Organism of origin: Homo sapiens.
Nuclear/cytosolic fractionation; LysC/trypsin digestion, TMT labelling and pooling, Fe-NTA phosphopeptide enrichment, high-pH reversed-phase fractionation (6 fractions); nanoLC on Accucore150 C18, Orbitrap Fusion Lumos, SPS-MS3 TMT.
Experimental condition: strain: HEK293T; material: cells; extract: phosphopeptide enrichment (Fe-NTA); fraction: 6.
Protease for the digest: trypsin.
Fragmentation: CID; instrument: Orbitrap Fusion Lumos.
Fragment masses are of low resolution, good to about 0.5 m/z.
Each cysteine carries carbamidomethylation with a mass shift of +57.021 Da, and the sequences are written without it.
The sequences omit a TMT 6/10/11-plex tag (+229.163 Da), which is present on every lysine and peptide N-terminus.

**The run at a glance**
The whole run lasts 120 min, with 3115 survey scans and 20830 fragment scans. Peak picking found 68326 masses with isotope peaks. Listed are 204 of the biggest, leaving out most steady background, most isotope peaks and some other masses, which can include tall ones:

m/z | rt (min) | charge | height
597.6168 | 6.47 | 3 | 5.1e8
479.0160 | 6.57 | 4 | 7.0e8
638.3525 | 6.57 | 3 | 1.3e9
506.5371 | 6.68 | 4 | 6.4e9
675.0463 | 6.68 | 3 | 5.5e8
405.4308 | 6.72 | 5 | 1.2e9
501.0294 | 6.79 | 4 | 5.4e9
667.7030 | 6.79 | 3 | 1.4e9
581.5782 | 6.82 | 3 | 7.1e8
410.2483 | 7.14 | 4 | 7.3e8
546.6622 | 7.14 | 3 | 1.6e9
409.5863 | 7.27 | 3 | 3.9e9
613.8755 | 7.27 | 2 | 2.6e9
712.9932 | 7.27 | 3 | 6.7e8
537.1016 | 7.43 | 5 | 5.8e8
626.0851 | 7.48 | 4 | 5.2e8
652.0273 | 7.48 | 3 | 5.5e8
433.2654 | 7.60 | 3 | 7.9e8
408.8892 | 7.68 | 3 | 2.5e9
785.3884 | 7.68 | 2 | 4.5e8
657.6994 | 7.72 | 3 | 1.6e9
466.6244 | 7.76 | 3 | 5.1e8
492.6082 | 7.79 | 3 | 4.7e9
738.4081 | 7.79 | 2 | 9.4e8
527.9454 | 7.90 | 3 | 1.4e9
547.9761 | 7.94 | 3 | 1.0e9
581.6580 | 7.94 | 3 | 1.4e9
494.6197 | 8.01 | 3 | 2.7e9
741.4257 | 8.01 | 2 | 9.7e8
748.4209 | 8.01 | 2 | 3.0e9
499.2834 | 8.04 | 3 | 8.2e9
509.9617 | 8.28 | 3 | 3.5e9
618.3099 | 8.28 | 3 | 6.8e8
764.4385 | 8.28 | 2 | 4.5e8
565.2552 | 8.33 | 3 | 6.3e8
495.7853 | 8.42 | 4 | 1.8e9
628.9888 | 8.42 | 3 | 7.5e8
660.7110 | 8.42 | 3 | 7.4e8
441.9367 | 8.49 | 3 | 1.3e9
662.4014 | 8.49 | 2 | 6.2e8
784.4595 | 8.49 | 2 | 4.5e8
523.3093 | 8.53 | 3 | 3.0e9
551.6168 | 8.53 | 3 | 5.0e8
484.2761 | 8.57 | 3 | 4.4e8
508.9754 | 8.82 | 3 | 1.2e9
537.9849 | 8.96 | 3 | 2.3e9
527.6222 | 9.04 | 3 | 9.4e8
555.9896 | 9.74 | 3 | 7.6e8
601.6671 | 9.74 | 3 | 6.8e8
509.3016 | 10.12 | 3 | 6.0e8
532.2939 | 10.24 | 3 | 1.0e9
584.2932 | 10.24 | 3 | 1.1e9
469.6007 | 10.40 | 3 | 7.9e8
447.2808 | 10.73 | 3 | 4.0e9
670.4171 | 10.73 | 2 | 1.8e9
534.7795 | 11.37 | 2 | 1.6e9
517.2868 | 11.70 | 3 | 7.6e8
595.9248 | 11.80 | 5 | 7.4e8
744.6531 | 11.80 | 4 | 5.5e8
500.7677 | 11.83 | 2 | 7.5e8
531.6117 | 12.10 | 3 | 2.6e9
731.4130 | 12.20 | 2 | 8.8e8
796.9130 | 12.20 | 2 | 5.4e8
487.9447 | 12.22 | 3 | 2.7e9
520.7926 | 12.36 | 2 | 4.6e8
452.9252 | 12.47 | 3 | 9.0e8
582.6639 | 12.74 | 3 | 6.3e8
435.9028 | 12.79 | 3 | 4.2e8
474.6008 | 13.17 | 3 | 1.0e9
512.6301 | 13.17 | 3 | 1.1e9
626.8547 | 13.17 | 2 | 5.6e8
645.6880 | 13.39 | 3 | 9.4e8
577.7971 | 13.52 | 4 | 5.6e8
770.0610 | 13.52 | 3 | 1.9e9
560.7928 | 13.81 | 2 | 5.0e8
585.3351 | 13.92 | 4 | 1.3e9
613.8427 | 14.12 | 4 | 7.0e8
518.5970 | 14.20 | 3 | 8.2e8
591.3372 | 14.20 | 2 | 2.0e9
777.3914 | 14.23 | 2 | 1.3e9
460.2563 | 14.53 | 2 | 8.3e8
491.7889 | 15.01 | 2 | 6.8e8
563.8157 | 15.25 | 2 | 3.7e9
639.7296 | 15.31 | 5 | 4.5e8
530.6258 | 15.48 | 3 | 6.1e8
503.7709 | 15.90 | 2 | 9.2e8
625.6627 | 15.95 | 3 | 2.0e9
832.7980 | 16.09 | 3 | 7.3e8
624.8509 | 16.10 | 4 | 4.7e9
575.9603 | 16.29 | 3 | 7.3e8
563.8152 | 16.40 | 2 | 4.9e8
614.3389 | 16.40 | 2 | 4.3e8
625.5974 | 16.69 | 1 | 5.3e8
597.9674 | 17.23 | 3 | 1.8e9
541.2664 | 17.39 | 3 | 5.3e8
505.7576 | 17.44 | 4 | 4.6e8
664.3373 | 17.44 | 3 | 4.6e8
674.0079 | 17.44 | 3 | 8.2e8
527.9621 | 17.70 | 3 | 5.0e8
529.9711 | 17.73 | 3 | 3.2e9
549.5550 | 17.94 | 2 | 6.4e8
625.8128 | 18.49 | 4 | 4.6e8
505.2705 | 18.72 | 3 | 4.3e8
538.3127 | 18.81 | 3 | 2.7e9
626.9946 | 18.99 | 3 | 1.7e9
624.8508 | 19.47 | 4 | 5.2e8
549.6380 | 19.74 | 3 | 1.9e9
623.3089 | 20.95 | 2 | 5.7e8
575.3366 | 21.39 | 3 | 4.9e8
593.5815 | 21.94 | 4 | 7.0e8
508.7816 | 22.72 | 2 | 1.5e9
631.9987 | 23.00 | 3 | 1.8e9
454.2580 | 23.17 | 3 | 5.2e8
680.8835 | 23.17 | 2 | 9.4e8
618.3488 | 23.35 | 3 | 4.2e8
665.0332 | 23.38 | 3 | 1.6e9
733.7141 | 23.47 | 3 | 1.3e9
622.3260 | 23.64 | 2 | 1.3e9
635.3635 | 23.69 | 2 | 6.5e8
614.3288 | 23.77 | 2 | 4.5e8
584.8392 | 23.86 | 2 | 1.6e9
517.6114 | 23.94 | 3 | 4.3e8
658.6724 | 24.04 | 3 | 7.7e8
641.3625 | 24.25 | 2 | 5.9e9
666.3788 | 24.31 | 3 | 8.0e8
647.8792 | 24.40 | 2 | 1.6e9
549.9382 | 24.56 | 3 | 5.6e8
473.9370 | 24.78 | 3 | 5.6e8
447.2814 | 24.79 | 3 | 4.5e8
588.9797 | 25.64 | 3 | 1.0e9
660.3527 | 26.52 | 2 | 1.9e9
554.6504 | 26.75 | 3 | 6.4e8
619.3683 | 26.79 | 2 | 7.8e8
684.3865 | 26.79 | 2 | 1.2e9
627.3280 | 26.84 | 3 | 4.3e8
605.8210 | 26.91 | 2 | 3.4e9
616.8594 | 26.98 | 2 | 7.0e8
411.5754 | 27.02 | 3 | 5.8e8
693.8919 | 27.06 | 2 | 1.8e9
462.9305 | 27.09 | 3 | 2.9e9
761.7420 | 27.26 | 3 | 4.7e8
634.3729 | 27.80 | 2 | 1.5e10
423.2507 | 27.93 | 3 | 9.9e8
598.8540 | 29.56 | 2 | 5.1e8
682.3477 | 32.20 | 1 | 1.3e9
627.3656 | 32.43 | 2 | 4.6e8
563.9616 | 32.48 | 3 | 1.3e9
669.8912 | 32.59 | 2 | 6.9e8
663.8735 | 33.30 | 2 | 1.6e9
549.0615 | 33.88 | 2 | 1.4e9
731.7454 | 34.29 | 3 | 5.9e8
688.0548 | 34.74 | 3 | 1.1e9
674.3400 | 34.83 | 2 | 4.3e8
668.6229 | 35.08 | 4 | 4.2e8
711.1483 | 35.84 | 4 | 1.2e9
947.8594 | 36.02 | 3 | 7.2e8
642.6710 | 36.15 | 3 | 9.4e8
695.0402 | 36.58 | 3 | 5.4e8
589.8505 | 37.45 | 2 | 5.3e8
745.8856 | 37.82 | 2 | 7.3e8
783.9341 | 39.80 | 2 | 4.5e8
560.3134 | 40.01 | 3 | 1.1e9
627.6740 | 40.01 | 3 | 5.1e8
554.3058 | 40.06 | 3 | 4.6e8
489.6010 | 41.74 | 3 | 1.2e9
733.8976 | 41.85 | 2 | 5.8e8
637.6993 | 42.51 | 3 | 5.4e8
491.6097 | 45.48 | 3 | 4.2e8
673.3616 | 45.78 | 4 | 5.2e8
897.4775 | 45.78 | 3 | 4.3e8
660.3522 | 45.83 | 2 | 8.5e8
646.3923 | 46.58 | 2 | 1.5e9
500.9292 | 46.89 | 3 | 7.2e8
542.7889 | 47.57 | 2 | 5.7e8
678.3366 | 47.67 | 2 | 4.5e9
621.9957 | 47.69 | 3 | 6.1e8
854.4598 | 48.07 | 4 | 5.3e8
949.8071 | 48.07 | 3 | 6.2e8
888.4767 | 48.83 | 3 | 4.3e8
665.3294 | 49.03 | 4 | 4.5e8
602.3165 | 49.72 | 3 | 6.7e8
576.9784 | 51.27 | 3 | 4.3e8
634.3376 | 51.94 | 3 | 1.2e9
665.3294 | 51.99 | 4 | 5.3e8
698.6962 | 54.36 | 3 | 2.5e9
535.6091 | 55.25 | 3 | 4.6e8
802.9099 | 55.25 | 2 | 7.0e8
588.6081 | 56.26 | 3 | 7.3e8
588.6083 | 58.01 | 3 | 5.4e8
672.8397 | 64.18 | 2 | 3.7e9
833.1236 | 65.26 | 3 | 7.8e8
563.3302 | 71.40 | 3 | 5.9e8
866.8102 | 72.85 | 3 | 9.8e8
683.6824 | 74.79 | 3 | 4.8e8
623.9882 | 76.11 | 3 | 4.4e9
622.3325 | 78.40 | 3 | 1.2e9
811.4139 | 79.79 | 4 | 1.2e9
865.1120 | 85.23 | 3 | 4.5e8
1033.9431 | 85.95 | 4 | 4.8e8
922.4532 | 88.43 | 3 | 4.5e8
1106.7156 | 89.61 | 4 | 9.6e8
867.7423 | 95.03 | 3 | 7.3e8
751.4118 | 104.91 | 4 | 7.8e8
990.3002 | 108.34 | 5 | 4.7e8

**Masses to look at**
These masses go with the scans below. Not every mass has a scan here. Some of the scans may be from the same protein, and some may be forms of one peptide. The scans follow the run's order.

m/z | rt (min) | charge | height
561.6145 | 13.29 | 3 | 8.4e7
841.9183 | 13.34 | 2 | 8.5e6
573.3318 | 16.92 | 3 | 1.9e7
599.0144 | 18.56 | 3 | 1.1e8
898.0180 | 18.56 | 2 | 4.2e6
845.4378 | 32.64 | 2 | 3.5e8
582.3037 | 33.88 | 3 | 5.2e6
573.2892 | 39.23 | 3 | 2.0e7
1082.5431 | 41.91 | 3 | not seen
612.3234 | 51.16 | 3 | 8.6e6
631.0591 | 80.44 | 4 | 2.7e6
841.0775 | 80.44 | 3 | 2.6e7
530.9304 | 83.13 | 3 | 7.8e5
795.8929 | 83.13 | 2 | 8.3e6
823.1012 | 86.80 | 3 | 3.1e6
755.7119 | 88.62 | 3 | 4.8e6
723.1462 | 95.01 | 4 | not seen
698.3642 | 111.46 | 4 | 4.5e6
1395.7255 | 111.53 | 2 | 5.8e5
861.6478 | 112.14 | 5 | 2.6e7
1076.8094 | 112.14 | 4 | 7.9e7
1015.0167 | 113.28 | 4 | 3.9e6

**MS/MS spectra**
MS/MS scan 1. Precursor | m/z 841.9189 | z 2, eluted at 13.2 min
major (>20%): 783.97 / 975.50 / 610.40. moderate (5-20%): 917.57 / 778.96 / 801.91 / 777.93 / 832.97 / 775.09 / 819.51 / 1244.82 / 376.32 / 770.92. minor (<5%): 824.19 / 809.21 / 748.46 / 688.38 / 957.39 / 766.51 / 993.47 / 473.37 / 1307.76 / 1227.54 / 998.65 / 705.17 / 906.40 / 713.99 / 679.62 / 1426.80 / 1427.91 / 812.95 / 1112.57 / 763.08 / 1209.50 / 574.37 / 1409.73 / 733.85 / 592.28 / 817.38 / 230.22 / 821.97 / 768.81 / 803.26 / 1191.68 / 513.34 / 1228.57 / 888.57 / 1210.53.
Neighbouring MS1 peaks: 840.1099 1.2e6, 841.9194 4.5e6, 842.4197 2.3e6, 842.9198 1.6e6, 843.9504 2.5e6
Top hit: SGVTNMSS(ph)PHK, 98%
Assignments:
m/z 376.32: y1
m/z 513.34: y2
m/z 610.40: y3
m/z 473.37: b3
m/z 688.38: b5
m/z 819.51: b6
m/z 1307.76: b10
m/z 766.51: y5-H3PO4
m/z 1112.57: y8-H3PO4
m/z 975.50: b8-H3PO4
m/z 832.97: parent-H2O++

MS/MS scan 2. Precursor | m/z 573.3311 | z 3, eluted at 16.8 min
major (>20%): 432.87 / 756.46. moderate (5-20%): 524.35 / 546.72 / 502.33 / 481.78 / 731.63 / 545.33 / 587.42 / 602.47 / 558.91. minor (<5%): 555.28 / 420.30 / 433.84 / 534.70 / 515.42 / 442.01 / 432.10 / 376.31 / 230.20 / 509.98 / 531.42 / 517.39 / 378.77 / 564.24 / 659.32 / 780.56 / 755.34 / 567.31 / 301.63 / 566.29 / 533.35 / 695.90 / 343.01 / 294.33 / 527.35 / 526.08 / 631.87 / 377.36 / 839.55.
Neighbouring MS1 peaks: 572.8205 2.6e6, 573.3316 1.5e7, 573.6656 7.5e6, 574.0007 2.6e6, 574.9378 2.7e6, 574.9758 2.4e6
Top hit: KPPT(ph)PGPEK, 99%
Assignments:
m/z 376.31: y1
m/z 602.47: y3
m/z 659.32: y4
m/z 756.46: y5
m/z 378.77: y5++
m/z 587.42: b1
m/z 839.55: y6-H3PO4
m/z 420.30: y6-H3PO4++
m/z 517.39: y8-H3PO4++
m/z 432.87: b4-H3PO4++
m/z 509.98: b6-H3PO4++
m/z 481.78: b4++ or b5-H3PO4++
m/z 377.36: y1 isotope

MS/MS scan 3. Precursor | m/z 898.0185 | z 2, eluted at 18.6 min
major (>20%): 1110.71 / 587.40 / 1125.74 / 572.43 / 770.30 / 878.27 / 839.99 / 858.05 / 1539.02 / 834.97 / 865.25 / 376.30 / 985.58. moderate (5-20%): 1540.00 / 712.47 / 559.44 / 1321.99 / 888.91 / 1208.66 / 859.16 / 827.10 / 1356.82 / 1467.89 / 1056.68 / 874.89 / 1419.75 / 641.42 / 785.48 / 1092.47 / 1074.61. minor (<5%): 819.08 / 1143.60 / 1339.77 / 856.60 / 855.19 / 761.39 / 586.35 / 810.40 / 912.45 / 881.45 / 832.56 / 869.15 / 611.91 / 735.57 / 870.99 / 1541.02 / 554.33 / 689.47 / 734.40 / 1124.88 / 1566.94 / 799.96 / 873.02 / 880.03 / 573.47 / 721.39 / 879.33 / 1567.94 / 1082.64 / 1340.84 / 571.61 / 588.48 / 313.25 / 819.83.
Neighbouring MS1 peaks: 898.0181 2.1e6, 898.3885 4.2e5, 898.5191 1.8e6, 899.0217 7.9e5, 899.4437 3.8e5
Top hit: KPTAEAS(ph)PVK, 90%
Assignments:
m/z 376.30: y1
m/z 572.43: y3
m/z 810.40: y5
m/z 1208.66: y9
m/z 587.40: b1
m/z 785.48: b3
m/z 856.60: b4
m/z 985.58: b5
m/z 1056.68: b6
m/z 1419.75: b9
m/z 554.33: y3-H2O
m/z 641.42: y4-H3PO4
m/z 721.39: y4-H2O
m/z 712.47: y5-H3PO4
m/z 912.45: y7-H3PO4
m/z 1110.71: y9-H3PO4
m/z 1125.74: b7-H3PO4
m/z 611.91: b8-H3PO4++
m/z 559.44: a1
m/z 888.91: parent-H2O++
m/z 573.47: y3 isotope
m/z 588.48: b1 isotope

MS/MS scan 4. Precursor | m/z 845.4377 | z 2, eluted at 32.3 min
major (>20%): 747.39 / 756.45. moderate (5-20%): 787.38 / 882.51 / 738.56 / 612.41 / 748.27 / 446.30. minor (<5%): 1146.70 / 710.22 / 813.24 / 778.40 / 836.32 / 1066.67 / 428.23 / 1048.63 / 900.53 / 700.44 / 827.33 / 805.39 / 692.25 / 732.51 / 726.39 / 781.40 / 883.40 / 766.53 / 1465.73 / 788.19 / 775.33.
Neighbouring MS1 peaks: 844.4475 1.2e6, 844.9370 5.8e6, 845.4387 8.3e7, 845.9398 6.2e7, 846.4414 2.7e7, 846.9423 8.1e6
Top hit: LKLS(ph)PS(ph)PSSR, 75% or LKLS(ph)PSPS(ph)SR, 5%
The peaks do not settle the modification site.
Assignments under the best match:
m/z 446.30: y4
m/z 710.22: y6
m/z 700.44: b2
m/z 428.23: y4-H2O
m/z 612.41: y6-H3PO4
m/z 692.25: y6-H2O
m/z 882.51: b4-H3PO4
m/z 1146.70: b6-H3PO4
m/z 836.32: parent-H2O++
m/z 883.40: b4-H3PO4 isotope

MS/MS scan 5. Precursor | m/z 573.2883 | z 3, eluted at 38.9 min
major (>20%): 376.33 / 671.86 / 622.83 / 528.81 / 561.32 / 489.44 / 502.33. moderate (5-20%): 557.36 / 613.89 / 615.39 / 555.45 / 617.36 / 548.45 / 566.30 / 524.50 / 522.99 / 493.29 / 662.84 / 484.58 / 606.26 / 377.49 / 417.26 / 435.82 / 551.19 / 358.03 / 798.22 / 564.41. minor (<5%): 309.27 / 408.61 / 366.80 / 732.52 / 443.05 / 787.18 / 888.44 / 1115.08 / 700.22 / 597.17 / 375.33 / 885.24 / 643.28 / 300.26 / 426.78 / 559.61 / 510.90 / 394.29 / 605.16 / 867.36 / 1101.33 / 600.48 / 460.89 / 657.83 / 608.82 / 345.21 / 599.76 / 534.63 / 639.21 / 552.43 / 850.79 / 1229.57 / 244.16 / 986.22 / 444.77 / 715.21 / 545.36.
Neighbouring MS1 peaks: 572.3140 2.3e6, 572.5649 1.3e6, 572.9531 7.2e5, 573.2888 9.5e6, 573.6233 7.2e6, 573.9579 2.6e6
Top hit: SAS(ph)WGSTDQLK, 75% or S(ph)ASWGSTDQLK, 25%
The peaks do not settle the modification site.
Assignments under the best match:
m/z 376.33: y1
m/z 489.44: y2
m/z 617.36: y3
m/z 309.27: y3++
m/z 732.52: y4
m/z 366.80: y4++
m/z 417.26: y5++
m/z 460.89: y6++
m/z 555.45: b3
m/z 1229.57: b9
m/z 615.39: b9++
m/z 671.86: b10++
m/z 600.48: y3-NH3
m/z 643.28: b4-H3PO4
m/z 394.29: b6-H3PO4++
m/z 888.44: b7-H3PO4
m/z 502.33: b8-H3PO4++
m/z 566.30: b9-H3PO4++
m/z 622.83: b10-H3PO4++
m/z 377.49: y1 isotope

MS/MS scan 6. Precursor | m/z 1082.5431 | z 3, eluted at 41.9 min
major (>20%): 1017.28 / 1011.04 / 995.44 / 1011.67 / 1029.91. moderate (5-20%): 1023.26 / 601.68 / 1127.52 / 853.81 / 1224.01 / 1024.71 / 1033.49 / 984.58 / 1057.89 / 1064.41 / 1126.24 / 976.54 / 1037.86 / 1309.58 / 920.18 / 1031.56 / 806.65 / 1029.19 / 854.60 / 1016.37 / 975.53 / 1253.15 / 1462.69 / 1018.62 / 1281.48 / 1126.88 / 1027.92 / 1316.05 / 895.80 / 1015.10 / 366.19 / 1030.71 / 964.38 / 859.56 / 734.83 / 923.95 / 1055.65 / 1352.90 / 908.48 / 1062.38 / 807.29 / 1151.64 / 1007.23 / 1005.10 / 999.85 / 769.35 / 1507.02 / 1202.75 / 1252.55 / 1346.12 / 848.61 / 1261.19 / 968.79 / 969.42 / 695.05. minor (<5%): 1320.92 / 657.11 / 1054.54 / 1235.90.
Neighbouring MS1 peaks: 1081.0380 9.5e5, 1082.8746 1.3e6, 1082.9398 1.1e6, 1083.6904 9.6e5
Top hit: VNPHKVS(ph)PAS(ph)SVDSNIPSSQGYK, 70% or VNPHKVS(ph)PASS(ph)VDSNIPSSQGYK, 15%
The peaks do not settle the modification site.
Assignments under the best match:
m/z 995.44: y7
m/z 1309.58: y10
m/z 1126.24: b16++
m/z 1057.89: y18-H3PO4++
m/z 1202.75: b7-H3PO4
m/z 769.35: b10-H3PO4++
m/z 920.18: b13-H3PO4++

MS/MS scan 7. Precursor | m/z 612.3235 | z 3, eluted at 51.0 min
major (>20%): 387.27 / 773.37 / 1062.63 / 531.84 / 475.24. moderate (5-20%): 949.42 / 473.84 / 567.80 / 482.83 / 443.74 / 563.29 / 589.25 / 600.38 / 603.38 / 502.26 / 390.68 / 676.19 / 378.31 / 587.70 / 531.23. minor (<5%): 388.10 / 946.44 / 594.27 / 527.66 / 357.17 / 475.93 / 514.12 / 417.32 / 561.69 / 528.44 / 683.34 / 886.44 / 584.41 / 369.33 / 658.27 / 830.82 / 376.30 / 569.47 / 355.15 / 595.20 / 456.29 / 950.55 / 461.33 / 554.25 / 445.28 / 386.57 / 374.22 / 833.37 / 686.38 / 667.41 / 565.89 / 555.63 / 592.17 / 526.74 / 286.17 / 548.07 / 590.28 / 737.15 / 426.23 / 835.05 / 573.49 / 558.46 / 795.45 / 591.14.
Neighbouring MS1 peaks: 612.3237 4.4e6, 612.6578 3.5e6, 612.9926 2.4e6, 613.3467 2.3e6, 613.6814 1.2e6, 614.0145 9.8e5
Top hit: LLASS(ph)PALPSSGAQAR, 80% or LLAS(ph)SPALPSSGAQAR, 20%
The peaks do not settle the modification site.
Assignments under the best match:
m/z 445.28: y4
m/z 502.26: y5
m/z 589.25: y6
m/z 676.19: y7
m/z 773.37: y8
m/z 387.27: y8++
m/z 886.44: y9
m/z 443.74: y9++
m/z 456.29: b2
m/z 949.42: b7
m/z 475.24: b7++
m/z 1062.63: b8
m/z 531.84: b8++
m/z 357.17: y3-NH3
m/z 683.34: b5-H3PO4
m/z 482.83: b8-H3PO4++
m/z 590.28: y6 isotope
m/z 950.55: b7 isotope

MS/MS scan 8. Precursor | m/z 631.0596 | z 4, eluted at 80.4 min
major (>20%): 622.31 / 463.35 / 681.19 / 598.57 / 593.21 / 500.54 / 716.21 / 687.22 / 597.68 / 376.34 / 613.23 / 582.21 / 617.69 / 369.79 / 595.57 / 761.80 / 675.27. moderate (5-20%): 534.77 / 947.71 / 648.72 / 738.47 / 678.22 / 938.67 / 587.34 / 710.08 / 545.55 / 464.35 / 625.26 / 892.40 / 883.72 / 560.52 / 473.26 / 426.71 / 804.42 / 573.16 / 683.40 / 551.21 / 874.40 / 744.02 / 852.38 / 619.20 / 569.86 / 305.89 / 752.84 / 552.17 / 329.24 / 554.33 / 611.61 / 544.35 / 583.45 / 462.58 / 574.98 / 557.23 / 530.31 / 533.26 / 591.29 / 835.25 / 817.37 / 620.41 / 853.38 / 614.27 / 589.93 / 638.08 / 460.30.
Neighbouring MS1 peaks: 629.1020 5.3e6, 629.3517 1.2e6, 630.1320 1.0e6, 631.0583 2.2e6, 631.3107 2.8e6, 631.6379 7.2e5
Top hit: VPQALNFS(ph)PEESDSTFSK, 85%
Assignments:
m/z 376.34: y1
m/z 463.35: y2
m/z 892.40: y13++
m/z 329.24: b1
m/z 554.33: b3
m/z 738.47: b5
m/z 761.80: y11++ or b11++
m/z 464.35: y2 isotope

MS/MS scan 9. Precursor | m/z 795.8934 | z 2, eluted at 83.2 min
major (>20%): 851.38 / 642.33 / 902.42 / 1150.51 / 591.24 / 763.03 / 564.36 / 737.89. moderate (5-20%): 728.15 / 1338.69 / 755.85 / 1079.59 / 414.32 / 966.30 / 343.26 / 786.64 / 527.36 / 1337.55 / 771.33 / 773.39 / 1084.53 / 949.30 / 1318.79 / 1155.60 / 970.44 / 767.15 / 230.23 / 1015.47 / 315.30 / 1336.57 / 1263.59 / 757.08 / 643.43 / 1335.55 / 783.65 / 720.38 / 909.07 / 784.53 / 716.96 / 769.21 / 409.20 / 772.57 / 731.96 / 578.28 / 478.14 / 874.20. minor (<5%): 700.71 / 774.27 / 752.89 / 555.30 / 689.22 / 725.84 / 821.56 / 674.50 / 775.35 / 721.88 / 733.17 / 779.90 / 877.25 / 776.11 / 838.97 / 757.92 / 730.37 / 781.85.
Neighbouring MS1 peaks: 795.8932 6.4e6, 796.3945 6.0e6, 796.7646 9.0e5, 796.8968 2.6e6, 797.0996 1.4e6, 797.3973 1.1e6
Top hit: LALDMEIS(ph)AYR, 99%
Assignments:
m/z 409.20: y3
m/z 689.22: y5
m/z 949.30: y7
m/z 343.26: b1
m/z 414.32: b2
m/z 527.36: b3
m/z 642.33: b4
m/z 773.39: b5
m/z 902.42: b6
m/z 1015.47: b7
m/z 478.14: y4-H3PO4
m/z 591.24: y5-H3PO4
m/z 720.38: y6-H3PO4
m/z 851.38: y7-H3PO4
m/z 966.30: y8-H3PO4
m/z 1079.59: y9-H3PO4
m/z 1150.51: y10-H3PO4
m/z 1084.53: b8-H3PO4
m/z 1155.60: b9-H3PO4
m/z 1318.79: b10-H3PO4
m/z 315.30: a1
m/z 786.64: parent-H2O++
m/z 643.43: b4 isotope
m/z 774.27: b5 isotope

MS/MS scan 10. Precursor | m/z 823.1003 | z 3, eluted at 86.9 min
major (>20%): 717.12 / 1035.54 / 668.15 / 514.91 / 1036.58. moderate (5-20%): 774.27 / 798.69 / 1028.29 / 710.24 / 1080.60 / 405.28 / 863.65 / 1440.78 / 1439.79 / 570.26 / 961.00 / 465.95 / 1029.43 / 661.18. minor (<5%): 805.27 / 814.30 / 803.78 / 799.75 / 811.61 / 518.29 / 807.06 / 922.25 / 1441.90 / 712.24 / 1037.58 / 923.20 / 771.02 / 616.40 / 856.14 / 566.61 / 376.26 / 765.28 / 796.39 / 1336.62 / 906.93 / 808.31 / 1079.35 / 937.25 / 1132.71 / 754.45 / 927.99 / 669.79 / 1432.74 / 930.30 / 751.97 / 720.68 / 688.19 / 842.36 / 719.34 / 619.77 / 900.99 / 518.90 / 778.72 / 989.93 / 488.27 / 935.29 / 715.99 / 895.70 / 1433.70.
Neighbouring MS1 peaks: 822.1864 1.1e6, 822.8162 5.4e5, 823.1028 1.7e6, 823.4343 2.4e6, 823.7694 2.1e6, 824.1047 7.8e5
Top hit: PGAEGAPLLPPPLPPPS(ph)PPGSGR, 90%
Assignments:
m/z 376.26: y4
m/z 570.26: y6
m/z 1028.29: y10
m/z 514.91: y10++
m/z 668.15: y13++
m/z 1432.74: y14
m/z 717.12: y14++
m/z 712.24: b6
m/z 1035.54: b9
m/z 1132.71: b10
m/z 1439.79: b13
m/z 930.30: y10-H3PO4
m/z 1029.43: y10 isotope
m/z 1036.58: b9 isotope
m/z 1433.70: y14 isotope
m/z 1440.78: b13 isotope

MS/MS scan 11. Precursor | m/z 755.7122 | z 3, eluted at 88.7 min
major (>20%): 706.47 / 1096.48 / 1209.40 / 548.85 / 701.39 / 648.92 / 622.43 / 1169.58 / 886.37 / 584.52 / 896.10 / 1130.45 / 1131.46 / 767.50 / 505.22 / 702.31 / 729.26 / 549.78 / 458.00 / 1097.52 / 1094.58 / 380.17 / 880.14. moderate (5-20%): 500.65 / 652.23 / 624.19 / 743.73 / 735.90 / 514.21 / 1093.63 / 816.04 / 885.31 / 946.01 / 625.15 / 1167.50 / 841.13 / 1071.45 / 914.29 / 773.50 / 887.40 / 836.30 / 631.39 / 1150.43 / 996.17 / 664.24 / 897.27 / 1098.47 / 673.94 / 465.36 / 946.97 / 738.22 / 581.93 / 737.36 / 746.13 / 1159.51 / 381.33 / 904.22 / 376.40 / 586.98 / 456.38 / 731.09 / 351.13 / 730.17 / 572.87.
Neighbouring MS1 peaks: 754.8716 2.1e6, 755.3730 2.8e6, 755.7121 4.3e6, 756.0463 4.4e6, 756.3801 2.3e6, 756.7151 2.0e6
Top hit: TSS(ph)LDTLAAPYLAGHWPR, 35% or TSSLDT(ph)LAAPYLAGHWPR, 25% or TS(ph)SLDTLAAPYLAGHWPR, 20% or T(ph)SSLDTLAAPYLAGHWPR, 10%
The peaks do not settle the modification site.
Assignments under the best match:
m/z 652.23: y5
m/z 836.30: y7
m/z 1096.48: y9
m/z 548.85: y9++
m/z 1167.50: y10
m/z 584.52: y10++
m/z 841.13: y15++
m/z 914.29: b6
m/z 1169.58: b9
m/z 904.22: b15++
m/z 1071.45: b9-H3PO4
m/z 706.47: b11-H2O++
m/z 1097.52: y9 isotope

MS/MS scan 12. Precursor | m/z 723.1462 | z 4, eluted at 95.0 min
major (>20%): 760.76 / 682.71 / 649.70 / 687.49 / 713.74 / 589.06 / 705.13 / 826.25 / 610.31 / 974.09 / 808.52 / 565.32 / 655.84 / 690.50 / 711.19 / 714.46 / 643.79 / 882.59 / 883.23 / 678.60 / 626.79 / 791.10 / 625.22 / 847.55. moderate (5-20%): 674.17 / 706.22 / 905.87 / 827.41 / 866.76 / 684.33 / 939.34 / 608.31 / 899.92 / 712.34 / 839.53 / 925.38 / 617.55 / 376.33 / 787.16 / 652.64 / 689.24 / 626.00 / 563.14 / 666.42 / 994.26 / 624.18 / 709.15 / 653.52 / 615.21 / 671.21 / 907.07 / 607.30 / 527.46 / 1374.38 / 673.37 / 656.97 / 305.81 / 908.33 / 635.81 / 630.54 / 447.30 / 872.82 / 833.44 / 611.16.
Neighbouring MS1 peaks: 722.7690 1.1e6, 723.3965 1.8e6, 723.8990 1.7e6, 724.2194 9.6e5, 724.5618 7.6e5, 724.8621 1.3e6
Top hit: IKT(ph)EDGEGIVIALSVDTPPAAVR, 98%
Assignments:
m/z 610.31: y6
m/z 305.81: y6++
m/z 711.19: y7
m/z 826.25: y8
m/z 925.38: y9
m/z 655.84: y13++
m/z 705.13: y14++
m/z 791.10: b10++
m/z 847.55: b11++
m/z 939.34: b13++
m/z 908.33: y9-NH3
m/z 994.26: y10-H2O
m/z 607.30: b7-H3PO4++
m/z 635.81: b8-H3PO4++
m/z 974.09: b14-H2O++
m/z 563.14: y11++ or b5++
m/z 882.59: b12++ or y18++
m/z 611.16: y6 isotope
m/z 712.34: y7 isotope
m/z 827.41: y8 isotope

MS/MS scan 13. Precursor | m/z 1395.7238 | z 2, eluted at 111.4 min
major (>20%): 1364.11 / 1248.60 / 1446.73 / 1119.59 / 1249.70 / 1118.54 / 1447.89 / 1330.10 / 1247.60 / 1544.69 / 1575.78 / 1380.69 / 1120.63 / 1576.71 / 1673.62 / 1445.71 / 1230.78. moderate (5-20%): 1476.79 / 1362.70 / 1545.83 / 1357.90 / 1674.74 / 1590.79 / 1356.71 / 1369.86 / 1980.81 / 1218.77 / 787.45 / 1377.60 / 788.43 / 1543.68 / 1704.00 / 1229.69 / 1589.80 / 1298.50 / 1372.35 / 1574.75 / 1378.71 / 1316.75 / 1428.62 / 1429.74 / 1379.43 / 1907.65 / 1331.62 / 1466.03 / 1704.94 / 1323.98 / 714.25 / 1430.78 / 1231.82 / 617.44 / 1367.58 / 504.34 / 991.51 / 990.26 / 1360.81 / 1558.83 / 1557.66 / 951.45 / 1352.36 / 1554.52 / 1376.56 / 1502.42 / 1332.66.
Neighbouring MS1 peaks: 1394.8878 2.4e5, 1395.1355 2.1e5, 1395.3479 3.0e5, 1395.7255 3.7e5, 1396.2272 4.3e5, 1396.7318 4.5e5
Top hit: S(ph)LSQSFENLLDEPAYGLIQK, 30% or SLSQS(ph)FENLLDEPAYGLIQK, 30% or SLS(ph)QSFENLLDEPAYGLIQK, 25%
The peaks do not settle the modification site.
Assignments under the best match:
m/z 504.34: y2
m/z 617.44: y3
m/z 787.45: y5
m/z 1118.54: y8
m/z 1247.60: y9
m/z 1362.70: y10
m/z 1428.62: b10
m/z 1543.68: b11
m/z 1229.69: y9-H2O
m/z 714.25: b5-H3PO4
m/z 1298.50: b9-NH3
m/z 1445.71: b11-H3PO4
m/z 1574.75: b12-H3PO4
m/z 990.26: b7-H3PO4 or y15++
m/z 1429.74: b10 isotope

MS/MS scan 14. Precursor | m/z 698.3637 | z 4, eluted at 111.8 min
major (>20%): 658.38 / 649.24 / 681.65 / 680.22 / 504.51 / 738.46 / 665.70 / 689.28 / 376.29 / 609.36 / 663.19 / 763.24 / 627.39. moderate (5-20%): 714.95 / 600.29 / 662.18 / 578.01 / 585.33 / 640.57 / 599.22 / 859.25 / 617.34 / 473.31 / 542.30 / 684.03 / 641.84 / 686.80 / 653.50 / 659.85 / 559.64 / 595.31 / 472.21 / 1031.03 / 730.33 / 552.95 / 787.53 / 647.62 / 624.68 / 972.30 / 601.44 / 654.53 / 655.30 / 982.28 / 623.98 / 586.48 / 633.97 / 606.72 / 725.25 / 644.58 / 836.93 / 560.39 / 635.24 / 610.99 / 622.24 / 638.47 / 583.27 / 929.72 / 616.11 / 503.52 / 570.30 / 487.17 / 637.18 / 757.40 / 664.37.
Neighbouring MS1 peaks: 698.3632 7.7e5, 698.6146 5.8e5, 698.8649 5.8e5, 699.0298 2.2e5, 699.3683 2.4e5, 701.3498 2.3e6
Top hit: SLS(ph)QSFENLLDEPAYGLIQK, 45% or SLSQS(ph)FENLLDEPAYGLIQK, 30% or S(ph)LSQSFENLLDEPAYGLIQK, 20%
The peaks do not settle the modification site.
Assignments under the best match:
m/z 376.29: y1
m/z 504.51: y2
m/z 617.34: y3
m/z 730.33: y4
m/z 787.53: y5
m/z 681.65: y10++
m/z 738.46: y11++
m/z 725.25: b4
m/z 658.38: b9++
m/z 714.95: b10++
m/z 1031.03: b16++
m/z 627.39: b4-H3PO4
m/z 982.28: b16-H3PO4++

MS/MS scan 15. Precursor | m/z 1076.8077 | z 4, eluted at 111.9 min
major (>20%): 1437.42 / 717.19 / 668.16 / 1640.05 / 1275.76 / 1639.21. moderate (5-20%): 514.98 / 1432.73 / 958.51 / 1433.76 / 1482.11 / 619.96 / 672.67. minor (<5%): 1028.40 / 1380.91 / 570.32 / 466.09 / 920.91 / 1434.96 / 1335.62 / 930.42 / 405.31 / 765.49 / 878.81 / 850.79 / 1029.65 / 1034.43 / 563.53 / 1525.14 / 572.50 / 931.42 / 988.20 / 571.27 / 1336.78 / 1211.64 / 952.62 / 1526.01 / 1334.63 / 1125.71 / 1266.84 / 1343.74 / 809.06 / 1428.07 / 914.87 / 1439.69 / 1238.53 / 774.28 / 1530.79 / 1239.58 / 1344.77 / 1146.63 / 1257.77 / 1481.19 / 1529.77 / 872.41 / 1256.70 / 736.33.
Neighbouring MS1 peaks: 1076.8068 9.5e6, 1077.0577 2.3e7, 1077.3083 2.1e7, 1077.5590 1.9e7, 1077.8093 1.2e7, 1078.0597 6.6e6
Compared with scan 10, the neutral mass is about 1836.92 Da heavier. Shared peaks include that scan's y6, y10, y10++ and y14++.
Top hit: LEVSVDGLTLSPDPEERPGAEGAPLLPPPLPPPS(ph)PPGSGR, 85%
Assignments:
m/z 570.32: y6
m/z 1028.40: y10
m/z 514.98: y10++
m/z 1335.62: y13
m/z 717.19: y14++
m/z 572.50: b9++
m/z 1639.21: b30++
m/z 736.33: y8-H3PO4
m/z 930.42: y10-H3PO4
m/z 958.51: y20-H3PO4++
m/z 668.16: y14-H3PO4++ or y13++
m/z 1432.73: y14 or y28++
m/z 1336.78: y13 isotope

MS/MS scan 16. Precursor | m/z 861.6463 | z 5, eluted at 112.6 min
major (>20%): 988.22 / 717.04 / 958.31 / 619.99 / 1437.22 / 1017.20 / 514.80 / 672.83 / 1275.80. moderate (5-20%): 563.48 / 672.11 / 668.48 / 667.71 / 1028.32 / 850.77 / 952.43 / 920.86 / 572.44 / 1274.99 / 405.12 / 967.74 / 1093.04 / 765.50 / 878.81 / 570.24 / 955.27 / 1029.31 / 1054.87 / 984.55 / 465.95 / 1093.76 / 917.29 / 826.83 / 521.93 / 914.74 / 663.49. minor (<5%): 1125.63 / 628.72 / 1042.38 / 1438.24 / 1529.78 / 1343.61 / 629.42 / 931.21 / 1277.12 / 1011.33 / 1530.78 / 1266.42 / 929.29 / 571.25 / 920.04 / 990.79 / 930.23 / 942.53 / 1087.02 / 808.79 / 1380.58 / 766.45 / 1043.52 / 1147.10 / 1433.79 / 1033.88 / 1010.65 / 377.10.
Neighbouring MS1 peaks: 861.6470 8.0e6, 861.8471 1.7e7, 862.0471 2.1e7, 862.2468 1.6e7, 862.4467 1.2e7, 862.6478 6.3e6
The same neutral mass as scan 15, in a different charge state. The peaks in common include that scan's b9++, y6, y10, y10++ and y14++.
Top hit: LEVSVDGLTLSPDPEERPGAEGAPLLPPPLPPPS(ph)PPGSGR, 95%
Assignments:
m/z 570.24: y6
m/z 931.21: y9
m/z 1028.32: y10
m/z 514.80: y10++
m/z 619.99: y12++
m/z 668.48: y13++
m/z 717.04: y14++
m/z 942.53: y19++
m/z 988.22: y29+++
m/z 1017.20: y30+++
m/z 572.44: b9++
m/z 1343.61: b11
m/z 1274.99: b23++
m/z 1437.22: b26++
m/z 958.31: y20-H3PO4++
m/z 1125.63: b9-H2O
m/z 878.81: y17++ or y26-H2O+++
m/z 1029.31: y10 isotope

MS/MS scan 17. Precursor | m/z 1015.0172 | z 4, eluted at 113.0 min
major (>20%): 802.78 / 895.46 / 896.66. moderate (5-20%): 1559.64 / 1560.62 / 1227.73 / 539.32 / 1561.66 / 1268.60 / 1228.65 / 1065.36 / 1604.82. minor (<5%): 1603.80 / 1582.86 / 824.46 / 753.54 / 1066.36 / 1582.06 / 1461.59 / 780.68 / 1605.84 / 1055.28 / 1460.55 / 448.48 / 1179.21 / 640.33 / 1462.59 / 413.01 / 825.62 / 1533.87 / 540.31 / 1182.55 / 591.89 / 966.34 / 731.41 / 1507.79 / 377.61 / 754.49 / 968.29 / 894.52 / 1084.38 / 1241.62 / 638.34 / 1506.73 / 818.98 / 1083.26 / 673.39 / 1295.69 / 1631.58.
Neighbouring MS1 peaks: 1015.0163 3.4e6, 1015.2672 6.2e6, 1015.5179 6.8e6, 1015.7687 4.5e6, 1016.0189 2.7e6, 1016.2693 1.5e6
Top hit: TPLVLAAPPPDS(ph)PPAEDVYDVPPPAPDLYDVPPGLR, 80% or TPLVLAAPPPDSPPAEDVY(ph)DVPPPAPDLYDVPPGLR, 10%
The peaks do not settle the modification site.
Assignments under the best match:
m/z 539.32: y5
m/z 802.78: y15++
m/z 1582.06: y29++
m/z 640.33: b4
m/z 824.46: b6
m/z 895.46: b7
m/z 540.31: y5 isotope
m/z 825.62: b6 isotope

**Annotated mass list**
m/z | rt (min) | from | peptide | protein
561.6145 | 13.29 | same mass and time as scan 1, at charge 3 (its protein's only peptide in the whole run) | SGVTNMSS(ph)PHK | TBC1D13 (rests on one peptide)
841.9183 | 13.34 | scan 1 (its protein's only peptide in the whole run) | SGVTNMSS(ph)PHK | TBC1D13 (rests on one peptide)
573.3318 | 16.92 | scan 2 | KPPT(ph)PGPEK | C15orf39
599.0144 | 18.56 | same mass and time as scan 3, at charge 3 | KPTAEAS(ph)PVK | C15orf39
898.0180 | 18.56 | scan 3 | KPTAEAS(ph)PVK | C15orf39
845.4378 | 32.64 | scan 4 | LKLS(ph)PS(ph)PSSR (site uncertain) | LMNB1 (or a close relative)
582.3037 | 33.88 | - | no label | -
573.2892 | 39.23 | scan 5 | SAS(ph)WGSTDQLK (site uncertain) | FAM117B
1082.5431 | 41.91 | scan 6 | VNPHKVS(ph)PAS(ph)SVDSNIPSSQGYK (site uncertain) | AFF4
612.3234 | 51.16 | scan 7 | LLASS(ph)PALPSSGAQAR (site uncertain) | GTSE1
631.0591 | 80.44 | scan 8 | VPQALNFS(ph)PEESDSTFSK | GTSE1
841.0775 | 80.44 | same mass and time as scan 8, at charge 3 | VPQALNFS(ph)PEESDSTFSK | GTSE1
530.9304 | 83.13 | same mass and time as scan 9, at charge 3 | LALDMEIS(ph)AYR | LMNB1
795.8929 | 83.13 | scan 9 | LALDMEIS(ph)AYR | LMNB1
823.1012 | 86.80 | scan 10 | PGAEGAPLLPPPLPPPS(ph)PPGSGR | ACBD3
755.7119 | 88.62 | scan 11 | TSS(ph)LDTLAAPYLAGHWPR (site uncertain) | FAM117B
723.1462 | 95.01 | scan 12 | IKT(ph)EDGEGIVIALSVDTPPAAVR | FOXK2
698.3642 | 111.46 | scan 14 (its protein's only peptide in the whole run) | SLS(ph)QSFENLLDEPAYGLIQK (site uncertain) | TBC1D15 (or a close relative) (rests on one peptide)
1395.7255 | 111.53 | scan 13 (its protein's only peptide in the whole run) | S(ph)LSQSFENLLDEPAYGLIQK (site uncertain) | TBC1D15 (or a close relative) (rests on one peptide)
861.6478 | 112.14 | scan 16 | LEVSVDGLTLSPDPEERPGAEGAPLLPPPLPPPS(ph)PPGSGR | ACBD3
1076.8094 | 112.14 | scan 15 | LEVSVDGLTLSPDPEERPGAEGAPLLPPPLPPPS(ph)PPGSGR | ACBD3
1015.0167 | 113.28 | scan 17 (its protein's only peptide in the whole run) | TPLVLAAPPPDS(ph)PPAEDVYDVPPPAPDLYDVPPGLR (site uncertain) | BCAR1 (rests on one peptide)

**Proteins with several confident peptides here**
- Scans 2 and 3: 2 peptides of Uncharacterized protein C15orf39 (C15orf39, Q6ZRI6). These scans cover residues 580-589 and 967-975 of its 1047 residues.
- Scans 4 and 9: 2 peptides of Lamin-B1 (LMNB1, P20700). These scans cover residues 368-378 and 388-397 of its 586 residues. 1 of the peptides could also come from a close relative.
- Scans 5 and 11: 2 peptides of Protein FAM117B (FAM117B, Q6P1L5). These scans cover residues 218-235 and 271-281 of its 589 residues.
- Scans 7 and 8: 2 peptides of G2 and S phase-expressed protein 1 (GTSE1, Q9NYZ3). These scans cover residues 183-198 and 604-621 of its 739 residues.
- Scans 10, 15 and 16: 2 peptides of Golgi resident protein GCP60 (ACBD3, Q9H3P7). These scans cover residues 10-49 of its 528 residues.